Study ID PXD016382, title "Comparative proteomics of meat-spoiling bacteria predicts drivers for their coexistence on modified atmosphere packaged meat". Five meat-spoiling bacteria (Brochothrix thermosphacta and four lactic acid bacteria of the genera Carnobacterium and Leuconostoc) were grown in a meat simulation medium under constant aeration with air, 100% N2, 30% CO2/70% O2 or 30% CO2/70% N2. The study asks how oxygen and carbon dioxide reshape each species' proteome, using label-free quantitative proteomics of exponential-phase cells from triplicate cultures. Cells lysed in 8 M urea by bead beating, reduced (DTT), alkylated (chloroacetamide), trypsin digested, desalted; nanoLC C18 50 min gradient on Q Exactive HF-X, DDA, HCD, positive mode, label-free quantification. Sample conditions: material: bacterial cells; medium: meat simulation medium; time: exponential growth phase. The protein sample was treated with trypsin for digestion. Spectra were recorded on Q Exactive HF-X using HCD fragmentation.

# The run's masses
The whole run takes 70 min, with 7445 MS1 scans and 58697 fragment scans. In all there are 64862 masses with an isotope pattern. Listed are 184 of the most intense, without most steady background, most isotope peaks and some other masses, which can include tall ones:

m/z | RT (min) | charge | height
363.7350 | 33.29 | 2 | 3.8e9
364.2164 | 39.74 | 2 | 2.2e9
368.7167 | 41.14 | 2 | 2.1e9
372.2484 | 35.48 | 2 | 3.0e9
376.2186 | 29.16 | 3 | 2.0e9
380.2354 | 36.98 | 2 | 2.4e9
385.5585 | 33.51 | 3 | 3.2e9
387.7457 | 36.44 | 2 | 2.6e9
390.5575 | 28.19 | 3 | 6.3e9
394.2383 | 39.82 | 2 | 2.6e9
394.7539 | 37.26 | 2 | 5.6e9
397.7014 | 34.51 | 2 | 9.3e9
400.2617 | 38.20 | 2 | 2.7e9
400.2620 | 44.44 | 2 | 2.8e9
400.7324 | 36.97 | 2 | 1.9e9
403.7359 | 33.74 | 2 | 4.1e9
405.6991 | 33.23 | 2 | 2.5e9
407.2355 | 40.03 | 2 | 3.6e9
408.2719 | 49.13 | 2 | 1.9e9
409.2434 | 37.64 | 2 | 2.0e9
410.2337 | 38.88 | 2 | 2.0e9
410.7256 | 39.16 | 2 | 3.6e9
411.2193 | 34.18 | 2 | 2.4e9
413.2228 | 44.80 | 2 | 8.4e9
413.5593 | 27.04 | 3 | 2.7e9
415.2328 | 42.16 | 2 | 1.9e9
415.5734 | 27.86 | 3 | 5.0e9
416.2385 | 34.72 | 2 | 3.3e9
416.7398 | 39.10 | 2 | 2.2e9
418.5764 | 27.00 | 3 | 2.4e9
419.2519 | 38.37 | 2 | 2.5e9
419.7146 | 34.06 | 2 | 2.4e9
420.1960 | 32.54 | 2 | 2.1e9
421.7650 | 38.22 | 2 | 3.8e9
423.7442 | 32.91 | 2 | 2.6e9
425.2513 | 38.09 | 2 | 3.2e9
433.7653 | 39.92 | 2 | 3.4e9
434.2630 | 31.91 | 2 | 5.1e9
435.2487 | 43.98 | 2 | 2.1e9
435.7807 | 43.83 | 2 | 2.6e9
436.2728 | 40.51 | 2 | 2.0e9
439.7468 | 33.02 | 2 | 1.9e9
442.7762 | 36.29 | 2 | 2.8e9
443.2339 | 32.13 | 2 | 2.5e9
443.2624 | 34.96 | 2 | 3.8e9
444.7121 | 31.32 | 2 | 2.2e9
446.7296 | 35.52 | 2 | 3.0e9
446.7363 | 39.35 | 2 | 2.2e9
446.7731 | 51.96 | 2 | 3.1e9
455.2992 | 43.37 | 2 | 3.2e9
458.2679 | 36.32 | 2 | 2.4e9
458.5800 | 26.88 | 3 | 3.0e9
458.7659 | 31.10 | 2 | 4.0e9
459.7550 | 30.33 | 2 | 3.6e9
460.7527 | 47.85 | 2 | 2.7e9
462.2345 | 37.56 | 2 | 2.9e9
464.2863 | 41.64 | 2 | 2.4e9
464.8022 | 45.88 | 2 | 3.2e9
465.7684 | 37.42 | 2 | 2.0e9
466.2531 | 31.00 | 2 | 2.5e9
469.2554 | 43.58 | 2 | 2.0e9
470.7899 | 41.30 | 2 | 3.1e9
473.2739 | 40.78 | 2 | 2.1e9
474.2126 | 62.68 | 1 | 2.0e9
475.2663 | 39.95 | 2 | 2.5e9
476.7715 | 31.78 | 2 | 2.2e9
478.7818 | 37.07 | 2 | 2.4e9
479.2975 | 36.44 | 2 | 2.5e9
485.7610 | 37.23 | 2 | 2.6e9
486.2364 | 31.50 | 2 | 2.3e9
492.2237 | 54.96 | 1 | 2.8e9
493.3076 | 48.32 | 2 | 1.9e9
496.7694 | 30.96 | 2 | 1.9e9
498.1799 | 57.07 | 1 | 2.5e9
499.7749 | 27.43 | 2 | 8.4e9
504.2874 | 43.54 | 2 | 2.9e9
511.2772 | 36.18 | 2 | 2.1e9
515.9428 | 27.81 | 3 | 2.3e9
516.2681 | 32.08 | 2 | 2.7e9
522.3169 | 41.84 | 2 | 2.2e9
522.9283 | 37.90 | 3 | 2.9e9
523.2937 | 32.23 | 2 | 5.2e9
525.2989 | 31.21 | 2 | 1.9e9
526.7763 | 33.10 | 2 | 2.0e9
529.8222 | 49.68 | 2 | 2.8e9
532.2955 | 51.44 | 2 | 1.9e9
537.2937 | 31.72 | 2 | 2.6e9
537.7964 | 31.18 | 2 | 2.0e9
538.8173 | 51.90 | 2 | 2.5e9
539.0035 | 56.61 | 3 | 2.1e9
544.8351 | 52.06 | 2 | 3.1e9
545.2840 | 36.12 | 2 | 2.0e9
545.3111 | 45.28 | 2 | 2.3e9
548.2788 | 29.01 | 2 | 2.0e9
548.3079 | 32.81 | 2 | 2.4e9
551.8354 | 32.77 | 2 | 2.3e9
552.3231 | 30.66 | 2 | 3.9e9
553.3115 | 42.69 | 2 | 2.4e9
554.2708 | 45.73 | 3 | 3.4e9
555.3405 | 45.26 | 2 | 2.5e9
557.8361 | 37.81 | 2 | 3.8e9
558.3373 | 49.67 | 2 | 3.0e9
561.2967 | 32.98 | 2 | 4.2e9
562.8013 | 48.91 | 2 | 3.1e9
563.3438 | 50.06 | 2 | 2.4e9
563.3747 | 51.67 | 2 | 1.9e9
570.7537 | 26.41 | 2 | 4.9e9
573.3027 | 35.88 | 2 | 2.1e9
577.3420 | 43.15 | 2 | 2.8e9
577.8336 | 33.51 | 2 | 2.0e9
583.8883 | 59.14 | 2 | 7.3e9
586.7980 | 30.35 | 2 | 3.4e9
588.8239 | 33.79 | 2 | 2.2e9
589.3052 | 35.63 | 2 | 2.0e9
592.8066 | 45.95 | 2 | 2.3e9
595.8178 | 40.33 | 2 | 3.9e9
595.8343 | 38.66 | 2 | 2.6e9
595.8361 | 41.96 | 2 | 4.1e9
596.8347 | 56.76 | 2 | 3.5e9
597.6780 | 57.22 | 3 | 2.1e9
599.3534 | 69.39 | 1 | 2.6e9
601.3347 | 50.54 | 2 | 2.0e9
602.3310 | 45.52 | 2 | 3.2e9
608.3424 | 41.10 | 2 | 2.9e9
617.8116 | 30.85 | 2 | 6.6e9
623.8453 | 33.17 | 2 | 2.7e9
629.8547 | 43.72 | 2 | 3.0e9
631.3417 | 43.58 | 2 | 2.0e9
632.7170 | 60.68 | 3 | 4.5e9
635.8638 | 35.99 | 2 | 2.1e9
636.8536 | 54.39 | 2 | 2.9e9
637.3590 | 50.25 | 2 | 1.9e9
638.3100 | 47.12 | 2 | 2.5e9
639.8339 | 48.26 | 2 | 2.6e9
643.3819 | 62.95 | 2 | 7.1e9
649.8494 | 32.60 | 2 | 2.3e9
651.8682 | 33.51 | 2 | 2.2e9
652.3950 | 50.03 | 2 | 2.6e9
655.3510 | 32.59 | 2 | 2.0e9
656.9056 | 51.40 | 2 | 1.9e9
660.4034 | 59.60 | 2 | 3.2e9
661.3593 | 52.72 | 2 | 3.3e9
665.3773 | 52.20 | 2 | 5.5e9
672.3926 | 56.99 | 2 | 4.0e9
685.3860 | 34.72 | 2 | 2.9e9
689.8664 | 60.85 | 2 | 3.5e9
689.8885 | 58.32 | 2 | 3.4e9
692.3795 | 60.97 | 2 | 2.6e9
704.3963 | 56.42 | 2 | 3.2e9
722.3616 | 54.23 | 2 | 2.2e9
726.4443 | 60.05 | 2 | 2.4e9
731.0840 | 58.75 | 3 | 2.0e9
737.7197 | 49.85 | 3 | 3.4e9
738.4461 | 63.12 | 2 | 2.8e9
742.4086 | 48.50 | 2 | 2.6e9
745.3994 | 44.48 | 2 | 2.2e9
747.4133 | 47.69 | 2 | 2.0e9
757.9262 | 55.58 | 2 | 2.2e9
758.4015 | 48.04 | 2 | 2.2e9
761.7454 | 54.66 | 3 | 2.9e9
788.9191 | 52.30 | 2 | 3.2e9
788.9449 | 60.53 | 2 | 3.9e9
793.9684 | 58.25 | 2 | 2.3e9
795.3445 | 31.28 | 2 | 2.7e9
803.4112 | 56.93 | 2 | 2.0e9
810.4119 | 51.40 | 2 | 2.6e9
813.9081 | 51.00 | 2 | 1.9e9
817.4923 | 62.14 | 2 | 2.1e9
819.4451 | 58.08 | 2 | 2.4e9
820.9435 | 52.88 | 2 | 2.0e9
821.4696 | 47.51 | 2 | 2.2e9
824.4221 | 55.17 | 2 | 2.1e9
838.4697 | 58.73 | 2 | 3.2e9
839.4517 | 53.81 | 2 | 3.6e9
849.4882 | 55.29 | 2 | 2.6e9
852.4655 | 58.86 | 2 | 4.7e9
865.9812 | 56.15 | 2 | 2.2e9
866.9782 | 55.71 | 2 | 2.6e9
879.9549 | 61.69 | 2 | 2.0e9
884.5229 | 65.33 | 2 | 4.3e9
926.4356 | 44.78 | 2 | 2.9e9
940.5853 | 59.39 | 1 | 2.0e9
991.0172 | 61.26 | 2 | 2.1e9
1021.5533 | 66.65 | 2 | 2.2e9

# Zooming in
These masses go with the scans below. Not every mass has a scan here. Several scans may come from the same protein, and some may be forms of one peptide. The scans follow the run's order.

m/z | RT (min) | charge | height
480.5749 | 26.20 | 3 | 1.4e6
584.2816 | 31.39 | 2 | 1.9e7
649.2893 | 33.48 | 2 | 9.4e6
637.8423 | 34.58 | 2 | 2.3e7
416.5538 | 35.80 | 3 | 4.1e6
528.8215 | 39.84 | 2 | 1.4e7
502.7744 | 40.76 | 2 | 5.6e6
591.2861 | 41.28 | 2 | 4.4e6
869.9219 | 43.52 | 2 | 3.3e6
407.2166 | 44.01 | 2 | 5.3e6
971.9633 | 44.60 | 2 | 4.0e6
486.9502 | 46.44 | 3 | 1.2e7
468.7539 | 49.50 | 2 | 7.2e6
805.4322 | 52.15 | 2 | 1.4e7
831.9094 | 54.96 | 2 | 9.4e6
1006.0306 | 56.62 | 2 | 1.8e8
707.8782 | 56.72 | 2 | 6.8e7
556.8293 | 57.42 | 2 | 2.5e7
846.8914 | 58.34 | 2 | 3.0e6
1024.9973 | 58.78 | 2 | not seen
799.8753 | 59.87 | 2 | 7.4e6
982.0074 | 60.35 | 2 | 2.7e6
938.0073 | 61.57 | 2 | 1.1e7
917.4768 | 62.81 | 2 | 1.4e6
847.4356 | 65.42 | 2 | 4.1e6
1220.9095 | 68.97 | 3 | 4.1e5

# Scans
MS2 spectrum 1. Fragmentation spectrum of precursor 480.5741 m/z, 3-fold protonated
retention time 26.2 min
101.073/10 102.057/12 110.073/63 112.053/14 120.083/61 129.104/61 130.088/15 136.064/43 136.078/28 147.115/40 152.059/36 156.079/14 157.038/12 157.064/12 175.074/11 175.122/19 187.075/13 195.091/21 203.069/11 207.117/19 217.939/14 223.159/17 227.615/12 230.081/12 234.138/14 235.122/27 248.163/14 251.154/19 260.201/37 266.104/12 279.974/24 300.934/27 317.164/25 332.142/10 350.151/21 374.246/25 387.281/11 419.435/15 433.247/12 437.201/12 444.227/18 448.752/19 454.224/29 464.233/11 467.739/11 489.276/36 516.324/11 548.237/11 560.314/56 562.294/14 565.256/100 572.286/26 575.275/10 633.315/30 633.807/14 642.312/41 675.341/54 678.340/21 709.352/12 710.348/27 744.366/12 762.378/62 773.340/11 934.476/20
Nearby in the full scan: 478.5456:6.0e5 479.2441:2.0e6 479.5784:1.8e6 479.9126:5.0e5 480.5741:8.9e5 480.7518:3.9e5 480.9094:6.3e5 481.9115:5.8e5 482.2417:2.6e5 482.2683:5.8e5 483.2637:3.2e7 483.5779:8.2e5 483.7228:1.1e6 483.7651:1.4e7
First choice: GHQGGQLSDAN(+0.98)NIK [0.85]; alternatively GHQGGQLSDANN(+0.98)IK [0.15]
Source protein: DUF853 domain-containing protein (CNY62_00580, A0A291BUX7)
Fragment assignments for the leading candidate: 147.115 y1 | 260.201 y2 | 374.246 y3 | 489.276 y4 | 560.314 y5 | 675.341 y6 | 762.378 y7 | 195.091 b2 | 437.201 b5 | 565.256 b6 | 678.340 b7 | 129.104 y1-H2O | 130.088 y1-NH3 | 744.366 y7-H2O | 101.073 Q immonium | 110.073 H immonium

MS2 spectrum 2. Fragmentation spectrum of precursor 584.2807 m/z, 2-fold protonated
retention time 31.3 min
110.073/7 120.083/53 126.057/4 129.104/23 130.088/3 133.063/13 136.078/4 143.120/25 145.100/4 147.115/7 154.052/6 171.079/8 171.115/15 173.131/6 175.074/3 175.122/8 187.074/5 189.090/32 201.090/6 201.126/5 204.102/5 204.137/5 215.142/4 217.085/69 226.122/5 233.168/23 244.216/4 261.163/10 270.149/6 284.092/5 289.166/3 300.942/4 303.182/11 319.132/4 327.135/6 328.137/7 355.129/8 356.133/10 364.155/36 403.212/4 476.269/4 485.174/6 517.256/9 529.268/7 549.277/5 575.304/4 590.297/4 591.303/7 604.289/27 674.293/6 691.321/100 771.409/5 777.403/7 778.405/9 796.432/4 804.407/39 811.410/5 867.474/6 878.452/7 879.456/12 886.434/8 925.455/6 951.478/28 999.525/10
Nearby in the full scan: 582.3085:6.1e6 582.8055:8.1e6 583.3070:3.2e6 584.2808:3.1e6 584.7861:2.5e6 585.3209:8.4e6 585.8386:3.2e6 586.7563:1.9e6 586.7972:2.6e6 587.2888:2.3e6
First choice: SEFLSSNNNR [0.99]
Source protein: DUF853 domain-containing protein (CNY62_00580, A0A291BUX7)
Fragment assignments: 175.122 y1 | 289.166 y2 | 403.212 y3 | 517.256 y4 | 604.289 y5 | 691.321 y6 | 804.407 y7 | 951.478 y8 | 217.085 b2 | 364.155 b3 | 674.293 y6-NH3 | 189.090 a2 | 173.131 internal LS-CO | 175.074 internal SS | 201.126 internal LS | 233.168 internal FL-CO | 261.163 internal FL | 120.083 F immonium

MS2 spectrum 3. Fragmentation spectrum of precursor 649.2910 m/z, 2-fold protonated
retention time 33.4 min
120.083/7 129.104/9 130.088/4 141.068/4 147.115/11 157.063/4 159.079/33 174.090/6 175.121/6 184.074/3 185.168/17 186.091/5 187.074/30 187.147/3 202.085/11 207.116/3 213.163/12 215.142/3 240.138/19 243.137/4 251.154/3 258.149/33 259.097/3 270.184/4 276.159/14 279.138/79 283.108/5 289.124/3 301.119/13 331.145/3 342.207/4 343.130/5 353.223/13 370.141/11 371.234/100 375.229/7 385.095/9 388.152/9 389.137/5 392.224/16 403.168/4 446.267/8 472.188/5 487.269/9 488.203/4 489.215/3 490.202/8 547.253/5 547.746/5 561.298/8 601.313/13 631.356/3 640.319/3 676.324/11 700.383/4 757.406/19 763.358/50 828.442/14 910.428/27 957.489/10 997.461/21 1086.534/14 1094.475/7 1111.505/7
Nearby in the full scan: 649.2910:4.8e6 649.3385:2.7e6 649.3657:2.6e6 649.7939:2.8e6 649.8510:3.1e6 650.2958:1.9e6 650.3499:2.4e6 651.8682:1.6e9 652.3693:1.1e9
First choice: DANSFSDDAVEK [0.99]
Source protein: DUF853 domain-containing protein (CNY62_00580, A0A291BUX7)
Fragment assignments: 147.115 y1 | 276.159 y2 | 375.229 y3 | 446.267 y4 | 561.298 y5 | 676.324 y6 | 763.358 y7 | 910.428 y8 | 997.461 y9 | 1111.505 y10 | 187.074 b2 | 301.119 b3 | 388.152 b4 | 129.104 y1-H2O | 130.088 y1-NH3 | 258.149 y2-H2O | 1094.475 y10-NH3 | 547.253 y10-H2O^2+ | 547.746 y10-NH3^2+ | 283.108 b3-H2O | 370.141 b4-H2O | 159.079 a2 | 174.090 internal NS-CO | 184.074 internal NS-H2O | 186.091 internal AN | 202.085 internal NS | 389.137 internal SDDA | 120.083 F immonium
Probably co-isolated: VLEEAGVNPNTR, charge 2, m/z 649.85; its peaks: 175.121 y1 | 213.163 b2 | 342.207 b3 | 487.269 y4 | 601.313 y5 | 700.383 y6 | 757.406 y7 | 828.442 y8 | 957.489 y9 | 1086.534 y10

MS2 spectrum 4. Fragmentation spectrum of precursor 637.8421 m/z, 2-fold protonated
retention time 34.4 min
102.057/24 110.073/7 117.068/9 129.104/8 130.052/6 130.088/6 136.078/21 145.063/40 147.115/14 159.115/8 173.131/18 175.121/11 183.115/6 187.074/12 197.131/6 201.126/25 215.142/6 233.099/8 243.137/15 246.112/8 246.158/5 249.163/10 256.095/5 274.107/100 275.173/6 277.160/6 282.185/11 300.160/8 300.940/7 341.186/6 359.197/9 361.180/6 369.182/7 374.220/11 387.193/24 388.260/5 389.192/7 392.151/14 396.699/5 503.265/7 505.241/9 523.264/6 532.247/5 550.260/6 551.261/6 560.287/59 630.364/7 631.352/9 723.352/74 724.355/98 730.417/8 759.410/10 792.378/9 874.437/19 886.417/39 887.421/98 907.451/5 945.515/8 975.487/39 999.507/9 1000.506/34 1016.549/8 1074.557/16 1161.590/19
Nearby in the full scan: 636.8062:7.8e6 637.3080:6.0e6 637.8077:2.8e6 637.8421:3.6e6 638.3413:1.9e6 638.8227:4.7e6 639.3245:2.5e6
First choice: ISVTDENQLQK [0.99]
Source protein: DUF853 domain-containing protein (CNY62_00580, A0A291BUX7)
Fragment assignments: 147.115 y1 | 275.173 y2 | 388.260 y3 | 630.364 y5 | 759.410 y6 | 874.437 y7 | 975.487 y8 | 1074.557 y9 | 1161.590 y10 | 201.126 b2 | 887.421 b8 | 1000.506 b9 | 129.104 y1-H2O | 130.088 y1-NH3 | 183.115 b2-H2O | 282.185 b3-H2O | 173.131 a2 | 102.057 E immonium
Probably co-isolated: SGELYYGEQAR, charge 2, m/z 636.81; its peaks: 145.063 b2 | 175.121 y1 | 246.158 y2 | 274.107 b3 | 374.220 y3 | 387.193 b4 | 503.265 y4 | 550.260 b5 | 560.287 y5 | 723.352 y6 | 886.417 y7 | 999.507 y8

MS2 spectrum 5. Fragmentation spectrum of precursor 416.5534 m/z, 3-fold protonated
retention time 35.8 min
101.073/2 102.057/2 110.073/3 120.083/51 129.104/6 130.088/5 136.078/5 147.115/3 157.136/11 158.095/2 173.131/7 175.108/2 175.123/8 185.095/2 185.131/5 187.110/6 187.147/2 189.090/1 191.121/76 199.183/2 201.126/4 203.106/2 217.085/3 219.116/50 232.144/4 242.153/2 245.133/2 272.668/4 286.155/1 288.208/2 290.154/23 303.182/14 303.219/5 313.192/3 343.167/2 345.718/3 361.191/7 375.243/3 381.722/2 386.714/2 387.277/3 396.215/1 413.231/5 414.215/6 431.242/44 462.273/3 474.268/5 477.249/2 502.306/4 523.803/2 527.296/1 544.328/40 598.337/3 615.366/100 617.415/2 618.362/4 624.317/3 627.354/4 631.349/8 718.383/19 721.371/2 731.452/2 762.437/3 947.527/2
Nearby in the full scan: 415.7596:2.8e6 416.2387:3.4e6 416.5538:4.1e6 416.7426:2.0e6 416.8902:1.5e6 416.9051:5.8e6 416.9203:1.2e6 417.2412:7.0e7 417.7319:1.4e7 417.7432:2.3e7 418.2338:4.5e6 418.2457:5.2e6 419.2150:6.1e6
First choice: ENYTITELHK [0.45]
Source protein: DUF853 domain-containing protein (CNY62_00580, A0A291BUX7), if the peptide is right
Fragment assignments: 147.115 y1 | 627.354 y5 | 130.088 y1-NH3 | 102.057 a1 | 624.317 p^2+ | 110.073 H immonium | 136.078 Y immonium

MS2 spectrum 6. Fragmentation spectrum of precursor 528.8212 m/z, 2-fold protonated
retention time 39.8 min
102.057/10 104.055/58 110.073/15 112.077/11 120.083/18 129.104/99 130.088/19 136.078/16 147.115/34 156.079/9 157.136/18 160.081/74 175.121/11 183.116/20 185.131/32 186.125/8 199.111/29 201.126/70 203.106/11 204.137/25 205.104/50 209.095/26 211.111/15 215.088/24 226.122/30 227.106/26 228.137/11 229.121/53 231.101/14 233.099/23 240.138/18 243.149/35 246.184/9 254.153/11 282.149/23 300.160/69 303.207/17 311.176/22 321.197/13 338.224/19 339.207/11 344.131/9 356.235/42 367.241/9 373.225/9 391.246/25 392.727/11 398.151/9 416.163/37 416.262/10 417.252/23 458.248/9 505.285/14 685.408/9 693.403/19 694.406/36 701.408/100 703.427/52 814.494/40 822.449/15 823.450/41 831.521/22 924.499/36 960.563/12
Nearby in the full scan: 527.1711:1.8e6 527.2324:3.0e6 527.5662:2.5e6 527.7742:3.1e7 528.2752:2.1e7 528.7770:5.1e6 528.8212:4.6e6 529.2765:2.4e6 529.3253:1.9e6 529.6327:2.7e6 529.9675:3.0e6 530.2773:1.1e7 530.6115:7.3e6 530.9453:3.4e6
First choice: NKLPVNPFK [0.80]
Source protein: DUF853 domain-containing protein (CNY62_00580, A0A291BUX7), if the peptide is right
Fragment assignments: 147.115 y1 | 505.285 y4 | 701.408 y6 | 814.494 y7 | 243.149 b2 | 356.235 b3 | 129.104 y1-H2O | 130.088 y1-NH3 | 226.122 b2-NH3 | 338.224 b3-H2O | 339.207 b3-NH3 | 373.225 b7-H2O^2+ | 311.176 internal PVN | 458.248 internal VNPF | 120.083 F immonium
Probably co-isolated: MTEYLNVGK, charge 2, m/z 527.77; its peaks: 204.137 y2 | 233.099 b2 | 303.207 y3 | 417.252 y4 | 693.403 y6 | 822.449 y7

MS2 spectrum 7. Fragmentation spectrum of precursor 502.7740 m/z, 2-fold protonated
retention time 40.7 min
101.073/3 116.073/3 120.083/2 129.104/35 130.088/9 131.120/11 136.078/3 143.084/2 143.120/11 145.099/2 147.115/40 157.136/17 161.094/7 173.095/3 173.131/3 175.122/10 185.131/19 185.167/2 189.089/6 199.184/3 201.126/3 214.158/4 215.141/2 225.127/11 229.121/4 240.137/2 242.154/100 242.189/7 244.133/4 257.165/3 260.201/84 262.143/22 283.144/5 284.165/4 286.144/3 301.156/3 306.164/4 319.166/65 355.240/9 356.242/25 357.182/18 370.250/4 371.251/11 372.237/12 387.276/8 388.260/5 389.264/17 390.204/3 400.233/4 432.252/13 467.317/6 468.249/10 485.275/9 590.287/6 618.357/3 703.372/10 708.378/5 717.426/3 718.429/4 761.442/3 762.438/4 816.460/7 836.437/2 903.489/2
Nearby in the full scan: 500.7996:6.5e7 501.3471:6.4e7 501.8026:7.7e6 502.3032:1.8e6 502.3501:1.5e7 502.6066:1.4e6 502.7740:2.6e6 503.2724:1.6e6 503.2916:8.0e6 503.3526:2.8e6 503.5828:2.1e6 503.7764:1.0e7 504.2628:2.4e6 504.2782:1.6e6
First choice: TSLLNDVDK [0.99]
Source protein: DUF853 domain-containing protein (CNY62_00580, A0A291BUX7)
Fragment assignments: 147.115 y1 | 262.143 y2 | 590.287 y5 | 703.372 y6 | 816.460 y7 | 903.489 y8 | 189.089 b2 | 129.104 y1-H2O | 130.088 y1-NH3 | 244.133 y2-H2O | 284.165 b3-H2O | 161.094 a2

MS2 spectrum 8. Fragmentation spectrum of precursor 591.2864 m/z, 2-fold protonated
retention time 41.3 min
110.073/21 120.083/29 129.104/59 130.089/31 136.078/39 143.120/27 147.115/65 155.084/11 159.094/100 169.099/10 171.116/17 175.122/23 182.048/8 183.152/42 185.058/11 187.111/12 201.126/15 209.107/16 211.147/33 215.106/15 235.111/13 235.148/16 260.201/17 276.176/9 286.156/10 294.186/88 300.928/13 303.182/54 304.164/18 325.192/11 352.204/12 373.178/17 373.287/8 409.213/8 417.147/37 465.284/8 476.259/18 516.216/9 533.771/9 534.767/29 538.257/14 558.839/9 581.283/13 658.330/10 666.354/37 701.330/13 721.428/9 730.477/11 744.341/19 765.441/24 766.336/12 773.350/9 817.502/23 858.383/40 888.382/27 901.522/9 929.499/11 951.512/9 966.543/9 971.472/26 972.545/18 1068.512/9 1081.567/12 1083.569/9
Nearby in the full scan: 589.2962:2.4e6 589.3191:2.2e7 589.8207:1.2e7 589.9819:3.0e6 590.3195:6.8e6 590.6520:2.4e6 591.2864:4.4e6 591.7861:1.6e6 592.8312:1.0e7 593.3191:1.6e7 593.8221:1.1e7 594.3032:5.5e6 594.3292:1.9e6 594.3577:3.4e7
First choice: DDWVKEDFK [0.99]
Source protein: DUF853 domain-containing protein (CNY62_00580, A0A291BUX7)
Fragment assignments: 147.115 y1 | 294.186 y2 | 409.213 y3 | 538.257 y4 | 666.354 y5 | 951.512 y7 | 476.259 y7^2+ | 533.771 y8^2+ | 417.147 b3 | 516.216 b4 | 773.350 b6 | 888.382 b7 | 129.104 y1-H2O | 130.089 y1-NH3 | 276.176 y2-H2O | 373.178 internal KED | 120.083 F immonium | 159.094 W immonium

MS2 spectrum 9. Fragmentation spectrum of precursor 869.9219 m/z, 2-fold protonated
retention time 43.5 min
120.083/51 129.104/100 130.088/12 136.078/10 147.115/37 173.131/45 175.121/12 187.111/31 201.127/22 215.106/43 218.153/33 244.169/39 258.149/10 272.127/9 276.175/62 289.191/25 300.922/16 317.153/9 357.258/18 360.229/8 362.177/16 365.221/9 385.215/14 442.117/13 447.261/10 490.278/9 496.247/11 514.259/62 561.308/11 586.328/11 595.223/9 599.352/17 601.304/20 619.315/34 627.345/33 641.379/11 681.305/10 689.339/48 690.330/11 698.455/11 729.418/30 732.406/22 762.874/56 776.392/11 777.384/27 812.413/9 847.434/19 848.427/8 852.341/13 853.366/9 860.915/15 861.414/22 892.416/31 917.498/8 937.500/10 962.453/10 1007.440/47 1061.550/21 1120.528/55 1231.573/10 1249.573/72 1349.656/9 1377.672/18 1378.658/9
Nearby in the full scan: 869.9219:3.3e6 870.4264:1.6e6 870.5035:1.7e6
First choice: DVFKELDDSENSAAAK [0.99]
Source protein: DUF853 domain-containing protein (CNY62_00580, A0A291BUX7)
Fragment assignments: 147.115 y1 | 218.153 y2 | 289.191 y3 | 360.229 y4 | 447.261 y5 | 561.308 y6 | 777.384 y8 | 892.416 y9 | 1007.440 y10 | 1120.528 y11 | 1249.573 y12 | 1377.672 y13 | 689.339 y13^2+ | 762.874 y14^2+ | 812.413 y15^2+ | 215.106 b2 | 362.177 b3 | 490.278 b4 | 619.315 b5 | 732.406 b6 | 847.434 b7 | 962.453 b8 | 129.104 y1-H2O | 130.088 y1-NH3 | 201.127 y2-NH3 | 1231.573 y12-H2O | 601.304 b5-H2O | 681.305 b12-H2O^2+ | 187.111 a2 | 860.915 p-H2O^2+ | 861.414 p-NH3^2+ | 258.149 internal KE | 276.175 internal FK | 120.083 F immonium

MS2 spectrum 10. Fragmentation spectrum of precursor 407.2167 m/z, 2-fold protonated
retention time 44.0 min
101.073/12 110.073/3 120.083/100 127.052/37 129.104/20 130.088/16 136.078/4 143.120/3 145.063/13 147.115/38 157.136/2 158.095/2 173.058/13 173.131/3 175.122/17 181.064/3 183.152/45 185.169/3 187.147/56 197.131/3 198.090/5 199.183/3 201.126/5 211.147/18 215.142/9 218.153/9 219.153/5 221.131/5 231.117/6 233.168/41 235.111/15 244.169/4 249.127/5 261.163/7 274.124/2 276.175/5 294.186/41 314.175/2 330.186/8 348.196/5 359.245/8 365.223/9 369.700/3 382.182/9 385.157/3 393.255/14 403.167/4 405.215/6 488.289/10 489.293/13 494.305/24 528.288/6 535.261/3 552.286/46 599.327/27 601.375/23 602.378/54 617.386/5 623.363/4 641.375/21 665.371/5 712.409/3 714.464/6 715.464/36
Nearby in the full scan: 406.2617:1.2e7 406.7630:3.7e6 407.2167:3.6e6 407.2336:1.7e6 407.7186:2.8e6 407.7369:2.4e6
First choice: GDFTVFK [0.99]
Source protein: DUF853 domain-containing protein (CNY62_00580, A0A291BUX7)
Fragment assignments: 147.115 y1 | 294.186 y2 | 393.255 y3 | 494.305 y4 | 641.375 y5 | 173.058 b2 | 129.104 y1-H2O | 130.088 y1-NH3 | 276.175 y2-H2O | 623.363 y5-H2O | 369.700 y6-H2O^2+ | 403.167 b4-H2O | 145.063 a2 | 330.186 internal FTV-H2O | 348.196 internal FTV | 120.083 F immonium

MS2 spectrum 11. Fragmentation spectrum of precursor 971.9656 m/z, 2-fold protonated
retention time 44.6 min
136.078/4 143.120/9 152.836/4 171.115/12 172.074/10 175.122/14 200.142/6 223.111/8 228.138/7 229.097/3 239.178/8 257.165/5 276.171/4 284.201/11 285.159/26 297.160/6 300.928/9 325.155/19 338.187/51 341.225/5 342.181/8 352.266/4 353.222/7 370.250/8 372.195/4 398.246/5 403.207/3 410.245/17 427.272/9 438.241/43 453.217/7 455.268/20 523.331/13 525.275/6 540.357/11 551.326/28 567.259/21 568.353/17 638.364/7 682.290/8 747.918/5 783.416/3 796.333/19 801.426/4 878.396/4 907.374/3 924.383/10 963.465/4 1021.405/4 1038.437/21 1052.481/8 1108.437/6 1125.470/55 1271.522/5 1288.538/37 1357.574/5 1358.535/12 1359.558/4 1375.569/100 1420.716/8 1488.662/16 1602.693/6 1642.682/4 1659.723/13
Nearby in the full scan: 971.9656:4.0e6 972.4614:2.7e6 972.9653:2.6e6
First choice: GLIGNISYSNQNDNDYR [0.99]
Source protein: DUF853 domain-containing protein (CNY62_00580, A0A291BUX7)
Fragment assignments: 175.122 y1 | 338.187 y2 | 453.217 y3 | 567.259 y4 | 682.290 y5 | 796.333 y6 | 1038.437 y8 | 1125.470 y9 | 1288.538 y10 | 1375.569 y11 | 1488.662 y12 | 1602.693 y13 | 1659.723 y14 | 171.115 b2 | 284.201 b3 | 341.225 b4 | 455.268 b5 | 568.353 b6 | 907.374 y7-NH3 | 1021.405 y8-NH3 | 1108.437 y9-NH3 | 1358.535 y11-NH3 | 1642.682 y14-NH3 | 878.396 y15-NH3^2+ | 438.241 b5-NH3 | 551.326 b6-NH3 | 638.364 b7-NH3 | 801.426 b8-NH3 | 143.120 a2 | 427.272 a5 | 540.357 a6 | 172.074 internal GN | 200.142 internal NI-CO | 228.138 internal NI | 285.159 internal IGN | 372.195 internal GNIS | 398.246 internal LIGN | 136.078 Y immonium

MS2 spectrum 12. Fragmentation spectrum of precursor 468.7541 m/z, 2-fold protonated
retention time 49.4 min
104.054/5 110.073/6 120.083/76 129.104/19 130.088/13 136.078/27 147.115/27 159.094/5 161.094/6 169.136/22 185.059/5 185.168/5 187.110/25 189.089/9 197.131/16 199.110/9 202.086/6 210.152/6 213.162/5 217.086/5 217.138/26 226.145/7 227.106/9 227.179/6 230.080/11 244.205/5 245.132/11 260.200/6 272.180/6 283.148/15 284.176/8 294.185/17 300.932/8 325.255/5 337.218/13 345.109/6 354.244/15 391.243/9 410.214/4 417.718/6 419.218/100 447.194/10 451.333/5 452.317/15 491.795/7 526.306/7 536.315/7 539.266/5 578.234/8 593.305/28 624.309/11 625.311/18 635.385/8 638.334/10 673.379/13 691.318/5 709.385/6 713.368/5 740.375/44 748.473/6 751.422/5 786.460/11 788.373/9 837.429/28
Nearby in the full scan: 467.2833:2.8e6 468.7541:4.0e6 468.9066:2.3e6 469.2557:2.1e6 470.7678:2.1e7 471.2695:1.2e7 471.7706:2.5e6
First choice: VPFSDMLK [0.99]
Source protein: DUF853 domain-containing protein (CNY62_00580, A0A291BUX7)
Fragment assignments: 147.115 y1 | 260.200 y2 | 391.243 y3 | 593.305 y5 | 740.375 y6 | 837.429 y7 | 419.218 y7^2+ | 197.131 b2 | 129.104 y1-H2O | 130.088 y1-NH3 | 410.214 y7-H2O^2+ | 169.136 a2 | 217.138 internal PF-CO | 245.132 internal PF | 447.194 internal PFSD | 578.234 internal PFSDM | 691.318 internal PFSDML | 104.054 M immonium | 120.083 F immonium

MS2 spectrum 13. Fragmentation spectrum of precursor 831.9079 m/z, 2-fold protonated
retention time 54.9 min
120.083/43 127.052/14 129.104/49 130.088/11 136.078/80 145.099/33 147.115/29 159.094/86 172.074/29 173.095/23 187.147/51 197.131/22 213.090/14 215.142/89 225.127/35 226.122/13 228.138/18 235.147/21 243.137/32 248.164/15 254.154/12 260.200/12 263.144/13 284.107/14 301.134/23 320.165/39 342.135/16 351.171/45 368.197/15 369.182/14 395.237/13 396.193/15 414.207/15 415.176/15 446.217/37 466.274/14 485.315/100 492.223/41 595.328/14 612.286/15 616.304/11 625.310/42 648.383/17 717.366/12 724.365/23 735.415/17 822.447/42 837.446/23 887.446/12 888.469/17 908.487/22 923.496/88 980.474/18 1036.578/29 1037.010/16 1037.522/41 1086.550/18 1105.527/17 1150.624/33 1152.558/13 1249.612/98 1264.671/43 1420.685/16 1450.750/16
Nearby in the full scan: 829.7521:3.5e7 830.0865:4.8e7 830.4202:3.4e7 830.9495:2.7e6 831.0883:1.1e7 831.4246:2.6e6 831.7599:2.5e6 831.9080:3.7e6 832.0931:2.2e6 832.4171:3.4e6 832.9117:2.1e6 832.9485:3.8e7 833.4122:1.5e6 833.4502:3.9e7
First choice: ELGNPDEALEEAFTK [0.99]
Source protein: DUF853 domain-containing protein (CNY62_00580, A0A291BUX7)
Fragment assignments: 147.115 y1 | 248.164 y2 | 395.237 y3 | 466.274 y4 | 724.365 y6 | 837.446 y7 | 908.487 y8 | 1037.522 y9 | 1152.558 y10 | 1249.612 y11 | 625.310 y11^2+ | 1420.685 y13 | 243.137 b2 | 414.207 b4 | 129.104 y1-H2O | 130.088 y1-NH3 | 616.304 y11-H2O^2+ | 225.127 b2-H2O | 396.193 b4-H2O | 215.142 a2 | 320.165 internal AFT | 342.135 internal PDE | 120.083 F immonium

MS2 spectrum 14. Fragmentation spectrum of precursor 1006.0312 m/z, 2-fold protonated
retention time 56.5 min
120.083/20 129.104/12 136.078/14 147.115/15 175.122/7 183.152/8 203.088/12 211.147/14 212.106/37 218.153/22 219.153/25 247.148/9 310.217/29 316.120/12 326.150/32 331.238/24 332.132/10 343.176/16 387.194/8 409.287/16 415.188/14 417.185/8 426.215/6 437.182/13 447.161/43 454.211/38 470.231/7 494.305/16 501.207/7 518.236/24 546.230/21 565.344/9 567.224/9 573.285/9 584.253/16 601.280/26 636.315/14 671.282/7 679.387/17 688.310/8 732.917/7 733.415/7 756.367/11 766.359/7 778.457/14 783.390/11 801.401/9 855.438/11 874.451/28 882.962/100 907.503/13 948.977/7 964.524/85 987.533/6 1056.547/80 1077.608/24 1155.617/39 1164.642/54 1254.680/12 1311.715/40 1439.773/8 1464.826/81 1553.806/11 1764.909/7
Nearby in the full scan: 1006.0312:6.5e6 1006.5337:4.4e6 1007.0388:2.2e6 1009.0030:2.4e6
First choice: FVPNNQFSIGEVNAYLAK [0.99]
Source protein: DUF853 domain-containing protein (CNY62_00580, A0A291BUX7)
Fragment assignments: 147.115 y1 | 218.153 y2 | 331.238 y3 | 494.305 y4 | 565.344 y5 | 679.387 y6 | 778.457 y7 | 907.503 y8 | 964.524 y9 | 1077.608 y10 | 1164.642 y11 | 1311.715 y12 | 1439.773 y13 | 1553.806 y14 | 1764.909 y16 | 882.962 y16^2+ | 247.148 b2 | 129.104 y1-H2O | 874.451 y16-NH3^2+ | 219.153 a2 | 212.106 internal PN | 326.150 internal PNN | 387.194 internal SIGE | 454.211 internal PNNQ | 601.280 internal PNNQF | 688.310 internal PNNQFS | 120.083 F immonium | 136.078 Y immonium
Probably co-isolated: MAEDVPLVVPEVNEEALR, charge 2, m/z 1005.53; its peaks: 175.122 y1 | 203.088 b2 | 332.132 b3 | 447.161 b4 | 546.230 b5 | 756.367 b7 | 855.438 b8 | 1056.547 y9 | 1155.617 y10 | 1254.680 y11 | 1464.826 y13

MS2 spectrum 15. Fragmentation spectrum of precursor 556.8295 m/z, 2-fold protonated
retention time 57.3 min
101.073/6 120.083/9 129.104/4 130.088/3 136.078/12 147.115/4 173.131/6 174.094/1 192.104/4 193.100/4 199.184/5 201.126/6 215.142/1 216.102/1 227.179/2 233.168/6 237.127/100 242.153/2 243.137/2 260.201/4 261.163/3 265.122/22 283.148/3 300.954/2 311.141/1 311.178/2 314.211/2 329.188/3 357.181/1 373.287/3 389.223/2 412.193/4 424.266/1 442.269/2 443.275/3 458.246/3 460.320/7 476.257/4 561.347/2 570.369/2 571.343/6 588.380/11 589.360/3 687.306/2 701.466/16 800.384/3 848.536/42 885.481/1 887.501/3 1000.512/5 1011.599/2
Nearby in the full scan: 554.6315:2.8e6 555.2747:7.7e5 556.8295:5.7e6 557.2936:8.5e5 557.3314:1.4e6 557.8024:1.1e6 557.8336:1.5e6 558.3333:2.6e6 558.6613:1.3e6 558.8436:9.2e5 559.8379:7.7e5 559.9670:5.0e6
First choice: TYFIQSLLK [0.99]
Source protein: DUF853 domain-containing protein (CNY62_00580, A0A291BUX7)
Fragment assignments: 147.115 y1 | 260.201 y2 | 373.287 y3 | 460.320 y4 | 588.380 y5 | 701.466 y6 | 848.536 y7 | 1011.599 y8 | 265.122 b2 | 412.193 b3 | 129.104 y1-H2O | 130.088 y1-NH3 | 570.369 y5-H2O | 237.127 a2 | 173.131 internal SL-CO | 199.184 internal LL-CO | 201.126 internal SL | 216.102 internal QS | 227.179 internal LL | 233.168 internal FI-CO | 242.153 internal IQ | 261.163 internal FI | 311.178 internal IQS-H2O | 314.211 internal SLL | 329.188 internal IQS | 389.223 internal FIQ | 476.257 internal FIQS | 101.073 Q immonium | 120.083 F immonium | 136.078 Y immonium

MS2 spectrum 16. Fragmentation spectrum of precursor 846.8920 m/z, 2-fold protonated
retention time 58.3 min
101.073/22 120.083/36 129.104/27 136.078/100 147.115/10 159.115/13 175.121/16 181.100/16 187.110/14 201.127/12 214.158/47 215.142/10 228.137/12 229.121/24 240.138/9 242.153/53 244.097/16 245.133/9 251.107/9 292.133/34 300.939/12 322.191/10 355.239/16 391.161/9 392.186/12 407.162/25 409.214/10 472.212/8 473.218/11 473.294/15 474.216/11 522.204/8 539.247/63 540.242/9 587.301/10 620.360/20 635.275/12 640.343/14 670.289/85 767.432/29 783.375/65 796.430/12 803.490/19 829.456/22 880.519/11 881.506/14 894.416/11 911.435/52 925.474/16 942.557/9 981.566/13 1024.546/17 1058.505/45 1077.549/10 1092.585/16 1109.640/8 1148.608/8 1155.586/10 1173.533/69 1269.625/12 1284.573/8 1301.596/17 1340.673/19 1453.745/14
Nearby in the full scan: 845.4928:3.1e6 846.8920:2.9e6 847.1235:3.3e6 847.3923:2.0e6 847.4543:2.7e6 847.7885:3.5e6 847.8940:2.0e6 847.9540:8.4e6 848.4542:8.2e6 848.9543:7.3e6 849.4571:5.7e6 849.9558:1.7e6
First choice: LDYQDFQIMGC(+57.02)FR [0.99]
Source protein: DUF853 domain-containing protein (CNY62_00580, A0A291BUX7)
Fragment assignments: 175.121 y1 | 322.191 y2 | 539.247 y4 | 670.289 y5 | 783.375 y6 | 911.435 y7 | 1058.505 y8 | 1173.533 y9 | 1301.596 y10 | 229.121 b2 | 392.186 b3 | 635.275 b5 | 894.416 y7-NH3 | 1284.573 y10-NH3 | 201.127 a2 | 214.158 internal QI-CO | 242.153 internal QI | 244.097 internal QD | 245.133 internal IM | 292.133 internal YQ | 407.162 internal DYQ | 101.073 Q immonium | 120.083 F immonium | 136.078 Y immonium

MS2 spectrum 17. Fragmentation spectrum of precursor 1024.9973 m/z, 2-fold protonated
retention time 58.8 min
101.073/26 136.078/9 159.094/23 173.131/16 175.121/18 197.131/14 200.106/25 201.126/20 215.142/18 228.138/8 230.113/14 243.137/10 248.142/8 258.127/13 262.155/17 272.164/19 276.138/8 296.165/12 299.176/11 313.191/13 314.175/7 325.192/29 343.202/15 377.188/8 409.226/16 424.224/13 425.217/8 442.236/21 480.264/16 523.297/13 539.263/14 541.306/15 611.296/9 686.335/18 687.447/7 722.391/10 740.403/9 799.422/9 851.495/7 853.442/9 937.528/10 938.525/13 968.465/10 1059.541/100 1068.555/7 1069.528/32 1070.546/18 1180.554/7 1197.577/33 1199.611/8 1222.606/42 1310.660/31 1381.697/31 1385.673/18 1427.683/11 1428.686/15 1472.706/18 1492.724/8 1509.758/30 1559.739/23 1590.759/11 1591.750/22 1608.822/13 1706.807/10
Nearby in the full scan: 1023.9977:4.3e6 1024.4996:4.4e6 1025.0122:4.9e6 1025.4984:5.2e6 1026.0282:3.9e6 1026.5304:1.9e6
First choice: ITQFSSYYPYLFNYSR [0.90]
Source protein: DUF853 domain-containing protein (CNY62_00580, A0A291BUX7)
Fragment assignments: 175.121 y1 | 262.155 y2 | 425.217 y3 | 539.263 y4 | 686.335 y5 | 799.422 y6 | 1059.541 y8 | 1222.606 y9 | 1385.673 y10 | 1472.706 y11 | 1559.739 y12 | 1706.807 y13 | 968.465 y15^2+ | 215.142 b2 | 343.202 b3 | 197.131 b2-H2O | 325.192 b3-H2O | 1492.724 b12-H2O | 377.188 internal TQF | 101.073 Q immonium | 136.078 Y immonium
Probably co-isolated: EIAQVQALQTDELMAFSR, charge 2, m/z 1025.53; its peaks: 243.137 b2 | 314.175 b3 | 409.226 y3 | 442.236 b4 | 480.264 y4 | 541.306 b5 | 740.403 b7 | 853.442 y7 | 1197.577 y10 | 1310.660 y11 | 1381.697 y12 | 1509.758 y13 | 1608.822 y14

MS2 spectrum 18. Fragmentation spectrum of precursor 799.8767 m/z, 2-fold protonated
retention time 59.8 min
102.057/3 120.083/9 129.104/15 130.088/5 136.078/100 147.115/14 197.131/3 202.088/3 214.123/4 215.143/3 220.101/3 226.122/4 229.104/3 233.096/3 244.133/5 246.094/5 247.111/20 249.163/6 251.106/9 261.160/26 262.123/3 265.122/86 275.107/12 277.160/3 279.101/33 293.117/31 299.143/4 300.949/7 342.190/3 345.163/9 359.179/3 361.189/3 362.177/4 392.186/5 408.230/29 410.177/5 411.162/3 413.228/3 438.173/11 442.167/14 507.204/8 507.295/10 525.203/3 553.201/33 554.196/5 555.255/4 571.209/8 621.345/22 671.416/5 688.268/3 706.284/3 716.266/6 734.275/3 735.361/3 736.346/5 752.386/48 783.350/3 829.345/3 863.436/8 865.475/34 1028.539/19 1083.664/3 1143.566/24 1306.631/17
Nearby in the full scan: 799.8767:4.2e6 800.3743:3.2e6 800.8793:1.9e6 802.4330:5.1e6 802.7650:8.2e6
First choice: EYYDYIMNVFNK [0.99]
Source protein: DUF853 domain-containing protein (CNY62_00580, A0A291BUX7)
Fragment assignments: 147.115 y1 | 261.160 y2 | 408.230 y3 | 507.295 y4 | 621.345 y5 | 752.386 y6 | 865.475 y7 | 1028.539 y8 | 1143.566 y9 | 1306.631 y10 | 293.117 b2 | 571.209 b4 | 734.275 b5 | 129.104 y1-H2O | 130.088 y1-NH3 | 244.133 y2-NH3 | 735.361 y6-NH3 | 275.107 b2-H2O | 438.173 b3-H2O | 553.201 b4-H2O | 716.266 b5-H2O | 829.345 b6-H2O | 102.057 a1 | 265.122 a2 | 706.284 a5 | 214.123 internal NV | 246.094 internal MN | 249.163 internal YI-CO | 251.106 internal YD-CO | 262.123 internal FN | 277.160 internal YI | 279.101 internal YD | 345.163 internal MNV | 359.179 internal IMN | 361.189 internal NVF | 392.186 internal DYI | 442.167 internal YYD | 555.255 internal YDYI | 120.083 F immonium | 136.078 Y immonium

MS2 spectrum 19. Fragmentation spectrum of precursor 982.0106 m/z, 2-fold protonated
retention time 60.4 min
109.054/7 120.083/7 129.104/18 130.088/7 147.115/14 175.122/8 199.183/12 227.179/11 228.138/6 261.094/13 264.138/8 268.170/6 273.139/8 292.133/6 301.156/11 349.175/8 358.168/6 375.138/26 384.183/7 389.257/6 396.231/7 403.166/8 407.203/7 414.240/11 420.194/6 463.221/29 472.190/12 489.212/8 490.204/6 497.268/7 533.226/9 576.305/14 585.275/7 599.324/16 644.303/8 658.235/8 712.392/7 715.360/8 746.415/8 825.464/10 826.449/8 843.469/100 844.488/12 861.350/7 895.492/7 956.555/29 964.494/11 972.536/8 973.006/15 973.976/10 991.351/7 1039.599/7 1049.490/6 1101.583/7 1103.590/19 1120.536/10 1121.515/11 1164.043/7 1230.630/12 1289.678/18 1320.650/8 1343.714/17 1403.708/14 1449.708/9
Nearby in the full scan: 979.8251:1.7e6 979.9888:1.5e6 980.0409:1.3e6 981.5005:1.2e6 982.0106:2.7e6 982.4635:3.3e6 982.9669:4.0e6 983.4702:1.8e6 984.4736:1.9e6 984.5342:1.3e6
First choice: QYQSILEEFLNSHNIK [0.99]
Source protein: DUF853 domain-containing protein (CNY62_00580, A0A291BUX7)
Fragment assignments: 147.115 y1 | 825.464 y7 | 972.536 y8 | 1101.583 y9 | 1230.630 y10 | 1343.714 y11 | 292.133 b2 | 420.194 b3 | 129.104 y1-H2O | 130.088 y1-NH3 | 403.166 b3-NH3 | 489.212 b4-H2O | 490.204 b4-NH3 | 1120.536 b9-H2O | 264.138 a2 | 973.006 p-H2O^2+ | 120.083 F immonium
Probably co-isolated: MENWNWM(+15.99)LPGLINSDK, charge 2, m/z 982.47; its peaks: 261.094 b2 | 349.175 y3 | 375.138 b3 | 463.221 y4 | 576.305 y5 | 746.415 y7 | 843.469 y8 | 861.350 b6 | 956.555 y9 | 1103.590 y10 | 1289.678 y11

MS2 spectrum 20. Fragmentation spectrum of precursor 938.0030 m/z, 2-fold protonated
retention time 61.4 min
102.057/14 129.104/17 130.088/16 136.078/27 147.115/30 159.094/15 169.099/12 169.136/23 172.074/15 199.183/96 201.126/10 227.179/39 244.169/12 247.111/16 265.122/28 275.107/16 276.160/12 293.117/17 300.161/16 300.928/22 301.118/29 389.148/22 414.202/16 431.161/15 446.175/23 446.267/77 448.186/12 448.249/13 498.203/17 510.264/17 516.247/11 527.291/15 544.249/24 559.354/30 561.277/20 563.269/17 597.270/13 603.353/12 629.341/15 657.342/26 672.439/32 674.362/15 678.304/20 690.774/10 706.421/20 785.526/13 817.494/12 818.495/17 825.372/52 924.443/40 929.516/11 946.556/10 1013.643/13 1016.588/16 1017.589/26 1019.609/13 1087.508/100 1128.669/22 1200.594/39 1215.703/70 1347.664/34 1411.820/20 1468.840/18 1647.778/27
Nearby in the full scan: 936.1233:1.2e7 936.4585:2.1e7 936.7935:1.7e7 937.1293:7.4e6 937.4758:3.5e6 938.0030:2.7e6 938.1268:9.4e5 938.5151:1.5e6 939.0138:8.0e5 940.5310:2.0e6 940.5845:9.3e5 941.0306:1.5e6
First choice: EYNGPVSDDLLLIGLEK [0.99]
Source protein: DUF853 domain-containing protein (CNY62_00580, A0A291BUX7)
Fragment assignments: 147.115 y1 | 276.160 y2 | 446.267 y4 | 559.354 y5 | 672.439 y6 | 785.526 y7 | 1013.643 y9 | 1128.669 y10 | 1215.703 y11 | 1411.820 y13 | 706.421 y13^2+ | 1468.840 y14 | 293.117 b2 | 129.104 y1-H2O | 130.088 y1-NH3 | 275.107 b2-H2O | 389.148 b3-H2O | 446.175 b4-H2O | 102.057 a1 | 265.122 a2 | 300.161 internal GLE | 136.078 Y immonium
Probably co-isolated: IIGNEFIYVFDDEATK, charge 2, m/z 937.48; its peaks: 227.179 b2 | 448.249 y4 | 527.291 b5 | 674.362 b6 | 678.304 y6 | 825.372 y7 | 924.443 y8 | 1087.508 y9 | 1200.594 y10 | 1347.664 y11 | 1647.778 y14

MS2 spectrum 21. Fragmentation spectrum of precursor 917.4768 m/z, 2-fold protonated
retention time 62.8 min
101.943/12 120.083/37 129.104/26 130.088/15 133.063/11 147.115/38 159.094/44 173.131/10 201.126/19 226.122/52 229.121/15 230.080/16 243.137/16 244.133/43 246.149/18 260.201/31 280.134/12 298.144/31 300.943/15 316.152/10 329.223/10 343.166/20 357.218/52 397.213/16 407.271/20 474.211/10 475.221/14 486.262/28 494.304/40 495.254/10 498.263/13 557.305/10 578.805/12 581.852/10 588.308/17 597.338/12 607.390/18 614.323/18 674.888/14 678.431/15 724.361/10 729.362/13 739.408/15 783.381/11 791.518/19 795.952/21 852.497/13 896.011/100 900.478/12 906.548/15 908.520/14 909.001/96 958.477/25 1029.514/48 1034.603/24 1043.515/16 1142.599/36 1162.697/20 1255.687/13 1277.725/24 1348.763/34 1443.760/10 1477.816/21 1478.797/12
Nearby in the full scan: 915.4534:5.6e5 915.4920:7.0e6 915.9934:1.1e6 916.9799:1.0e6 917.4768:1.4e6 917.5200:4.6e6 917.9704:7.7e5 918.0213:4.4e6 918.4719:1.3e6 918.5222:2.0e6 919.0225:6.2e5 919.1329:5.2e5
First choice: FGWSTLLATQSFSNFK [0.99]
Source protein: DUF853 domain-containing protein (CNY62_00580, A0A291BUX7)
Fragment assignments: 147.115 y1 | 729.362 y6 | 958.477 y8 | 1029.514 y9 | 1142.599 y10 | 1255.687 y11 | 1443.760 y13 | 129.104 y1-H2O | 130.088 y1-NH3 | 120.083 F immonium | 159.094 W immonium

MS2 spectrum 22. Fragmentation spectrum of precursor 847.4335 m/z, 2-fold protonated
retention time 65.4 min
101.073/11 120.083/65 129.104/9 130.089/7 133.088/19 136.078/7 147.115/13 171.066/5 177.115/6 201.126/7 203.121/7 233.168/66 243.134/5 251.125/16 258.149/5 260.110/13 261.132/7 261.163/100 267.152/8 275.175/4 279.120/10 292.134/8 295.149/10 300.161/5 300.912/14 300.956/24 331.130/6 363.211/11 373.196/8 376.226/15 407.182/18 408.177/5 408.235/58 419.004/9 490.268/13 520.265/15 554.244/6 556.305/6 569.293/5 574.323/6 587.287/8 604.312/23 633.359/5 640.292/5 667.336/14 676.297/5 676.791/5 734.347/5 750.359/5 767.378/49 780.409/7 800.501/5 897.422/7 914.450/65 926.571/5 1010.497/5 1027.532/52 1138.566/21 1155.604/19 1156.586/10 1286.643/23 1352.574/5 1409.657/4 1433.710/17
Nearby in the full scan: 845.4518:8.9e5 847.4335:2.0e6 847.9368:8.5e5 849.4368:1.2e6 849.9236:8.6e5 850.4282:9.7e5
First choice: LFFMQLFYNNTQK [0.99]
Source protein: DUF853 domain-containing protein (CNY62_00580, A0A291BUX7)
Fragment assignments: 147.115 y1 | 275.175 y2 | 376.226 y3 | 490.268 y4 | 604.312 y5 | 767.378 y6 | 914.450 y7 | 1027.532 y8 | 1155.604 y9 | 1286.643 y10 | 1433.710 y11 | 261.163 b2 | 408.235 b3 | 667.336 b5 | 129.104 y1-H2O | 130.089 y1-NH3 | 258.149 y2-NH3 | 587.287 y5-NH3 | 750.359 y6-NH3 | 897.422 y7-NH3 | 1138.566 y9-NH3 | 569.293 y9-H2O^2+ | 233.168 a2 | 251.125 internal FM-CO | 260.110 internal MQ | 267.152 internal FF-CO | 279.120 internal FM | 295.149 internal FF | 373.196 internal MQL | 407.182 internal FMQ | 520.265 internal FMQL | 101.073 Q immonium | 120.083 F immonium | 136.078 Y immonium

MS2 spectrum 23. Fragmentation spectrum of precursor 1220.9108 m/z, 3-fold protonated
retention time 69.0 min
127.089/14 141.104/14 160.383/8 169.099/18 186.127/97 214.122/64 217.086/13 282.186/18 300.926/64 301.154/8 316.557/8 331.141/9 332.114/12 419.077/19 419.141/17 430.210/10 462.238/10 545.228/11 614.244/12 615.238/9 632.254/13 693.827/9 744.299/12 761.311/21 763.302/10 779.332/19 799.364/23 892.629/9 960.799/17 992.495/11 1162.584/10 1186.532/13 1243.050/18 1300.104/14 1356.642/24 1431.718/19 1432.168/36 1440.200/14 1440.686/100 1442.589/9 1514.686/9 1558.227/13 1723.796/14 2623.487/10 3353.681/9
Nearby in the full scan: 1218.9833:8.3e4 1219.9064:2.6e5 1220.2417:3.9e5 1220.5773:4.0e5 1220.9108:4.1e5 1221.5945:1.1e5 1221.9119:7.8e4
First choice: NVSEDSFPALINSINNYLSN(+0.98)LHDEGDSSYNSNK with an M+2 precursor [0.30]; alternatively NVSEDSFPALINSINN(+0.98)YLSNLHDEGDSSYNSNK with an M+2 precursor [0.30]; alternatively NVSEDSFPALINSIN(+0.98)NYLSNLHDEGDSSYNSNK with an M+2 precursor [0.25]
Source protein: DUF853 domain-containing protein (CNY62_00580, A0A291BUX7)
Fragment assignments for the leading candidate: 462.238 y4 | 799.364 y7 | 1186.532 y21^2+ | 1300.104 y23^2+ | 1356.642 y24^2+ | 1440.686 y26^2+ | 214.122 b2 | 301.154 b3 | 545.228 b5 | 632.254 b6 | 779.332 b7 | 1432.168 y26-NH3^2+ | 614.244 b6-H2O | 615.238 b6-NH3 | 186.127 a2 | 141.104 internal PA-CO | 169.099 internal PA | 217.086 internal SE | 282.186 internal PAL | 332.114 internal SED

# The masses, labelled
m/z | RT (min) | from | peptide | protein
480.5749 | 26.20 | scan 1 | GHQGGQLSDAN(+0.98)NIK (site uncertain) | DUF853 domain-containing protein (A0A291BUX7)
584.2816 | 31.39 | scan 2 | SEFLSSNNNR | DUF853 domain-containing protein (A0A291BUX7)
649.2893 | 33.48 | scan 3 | DANSFSDDAVEK | DUF853 domain-containing protein (A0A291BUX7)
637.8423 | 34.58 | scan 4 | ISVTDENQLQK | DUF853 domain-containing protein (A0A291BUX7)
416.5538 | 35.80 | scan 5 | ENYTITELHK (only a guess) | DUF853 domain-containing protein (A0A291BUX7), if the peptide is right
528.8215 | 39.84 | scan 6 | NKLPVNPFK (uncertain) | DUF853 domain-containing protein (A0A291BUX7), if the peptide is right
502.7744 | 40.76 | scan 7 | TSLLNDVDK | DUF853 domain-containing protein (A0A291BUX7)
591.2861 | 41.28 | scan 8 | DDWVKEDFK | DUF853 domain-containing protein (A0A291BUX7)
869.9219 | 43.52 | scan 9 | DVFKELDDSENSAAAK | DUF853 domain-containing protein (A0A291BUX7)
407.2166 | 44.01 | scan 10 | GDFTVFK | DUF853 domain-containing protein (A0A291BUX7)
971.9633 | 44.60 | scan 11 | GLIGNISYSNQNDNDYR | DUF853 domain-containing protein (A0A291BUX7)
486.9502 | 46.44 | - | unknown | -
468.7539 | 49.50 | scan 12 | VPFSDMLK | DUF853 domain-containing protein (A0A291BUX7)
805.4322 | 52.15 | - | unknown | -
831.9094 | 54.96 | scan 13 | ELGNPDEALEEAFTK | DUF853 domain-containing protein (A0A291BUX7)
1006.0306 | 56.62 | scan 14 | FVPNNQFSIGEVNAYLAK | DUF853 domain-containing protein (A0A291BUX7)
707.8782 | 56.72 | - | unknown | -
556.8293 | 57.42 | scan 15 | TYFIQSLLK | DUF853 domain-containing protein (A0A291BUX7)
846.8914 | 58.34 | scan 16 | LDYQDFQIMGC(+57.02)FR | DUF853 domain-containing protein (A0A291BUX7)
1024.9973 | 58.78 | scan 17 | ITQFSSYYPYLFNYSR | DUF853 domain-containing protein (A0A291BUX7)
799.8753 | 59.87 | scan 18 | EYYDYIMNVFNK | DUF853 domain-containing protein (A0A291BUX7)
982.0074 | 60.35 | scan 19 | QYQSILEEFLNSHNIK | DUF853 domain-containing protein (A0A291BUX7)
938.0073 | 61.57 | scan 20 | EYNGPVSDDLLLIGLEK | DUF853 domain-containing protein (A0A291BUX7)
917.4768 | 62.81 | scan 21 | FGWSTLLATQSFSNFK | DUF853 domain-containing protein (A0A291BUX7)
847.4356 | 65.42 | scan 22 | LFFMQLFYNNTQK | DUF853 domain-containing protein (A0A291BUX7)
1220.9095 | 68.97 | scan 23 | NVSEDSFPALINSINNYLSN(+0.98)LHDEGDSSYNSNK with an M+2 precursor (uncertain) | DUF853 domain-containing protein (A0A291BUX7)

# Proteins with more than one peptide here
- Scans 1, 2, 3, 4, 7, 8, 9, 10, 11, 12, 13, 14, 15, 16, 17, 18, 19, 20, 21, 22 and 23: 21 peptides of DUF853 domain-containing protein (CNY62_00580, A0A291BUX7). These scans cover residues 7-18, 50-56, 152-160, 196-208, 253-267, 276-284, 349-366, 719-736, 742-757, 895-911, 919-951, 957-967, 1020-1035, 1123-1139, 1194-1206, 1311-1324, 1333-1344, 1407-1415, 1517-1532 and 1629-1644 of its 1723 residues. Scans 5 and 6 may belong here too.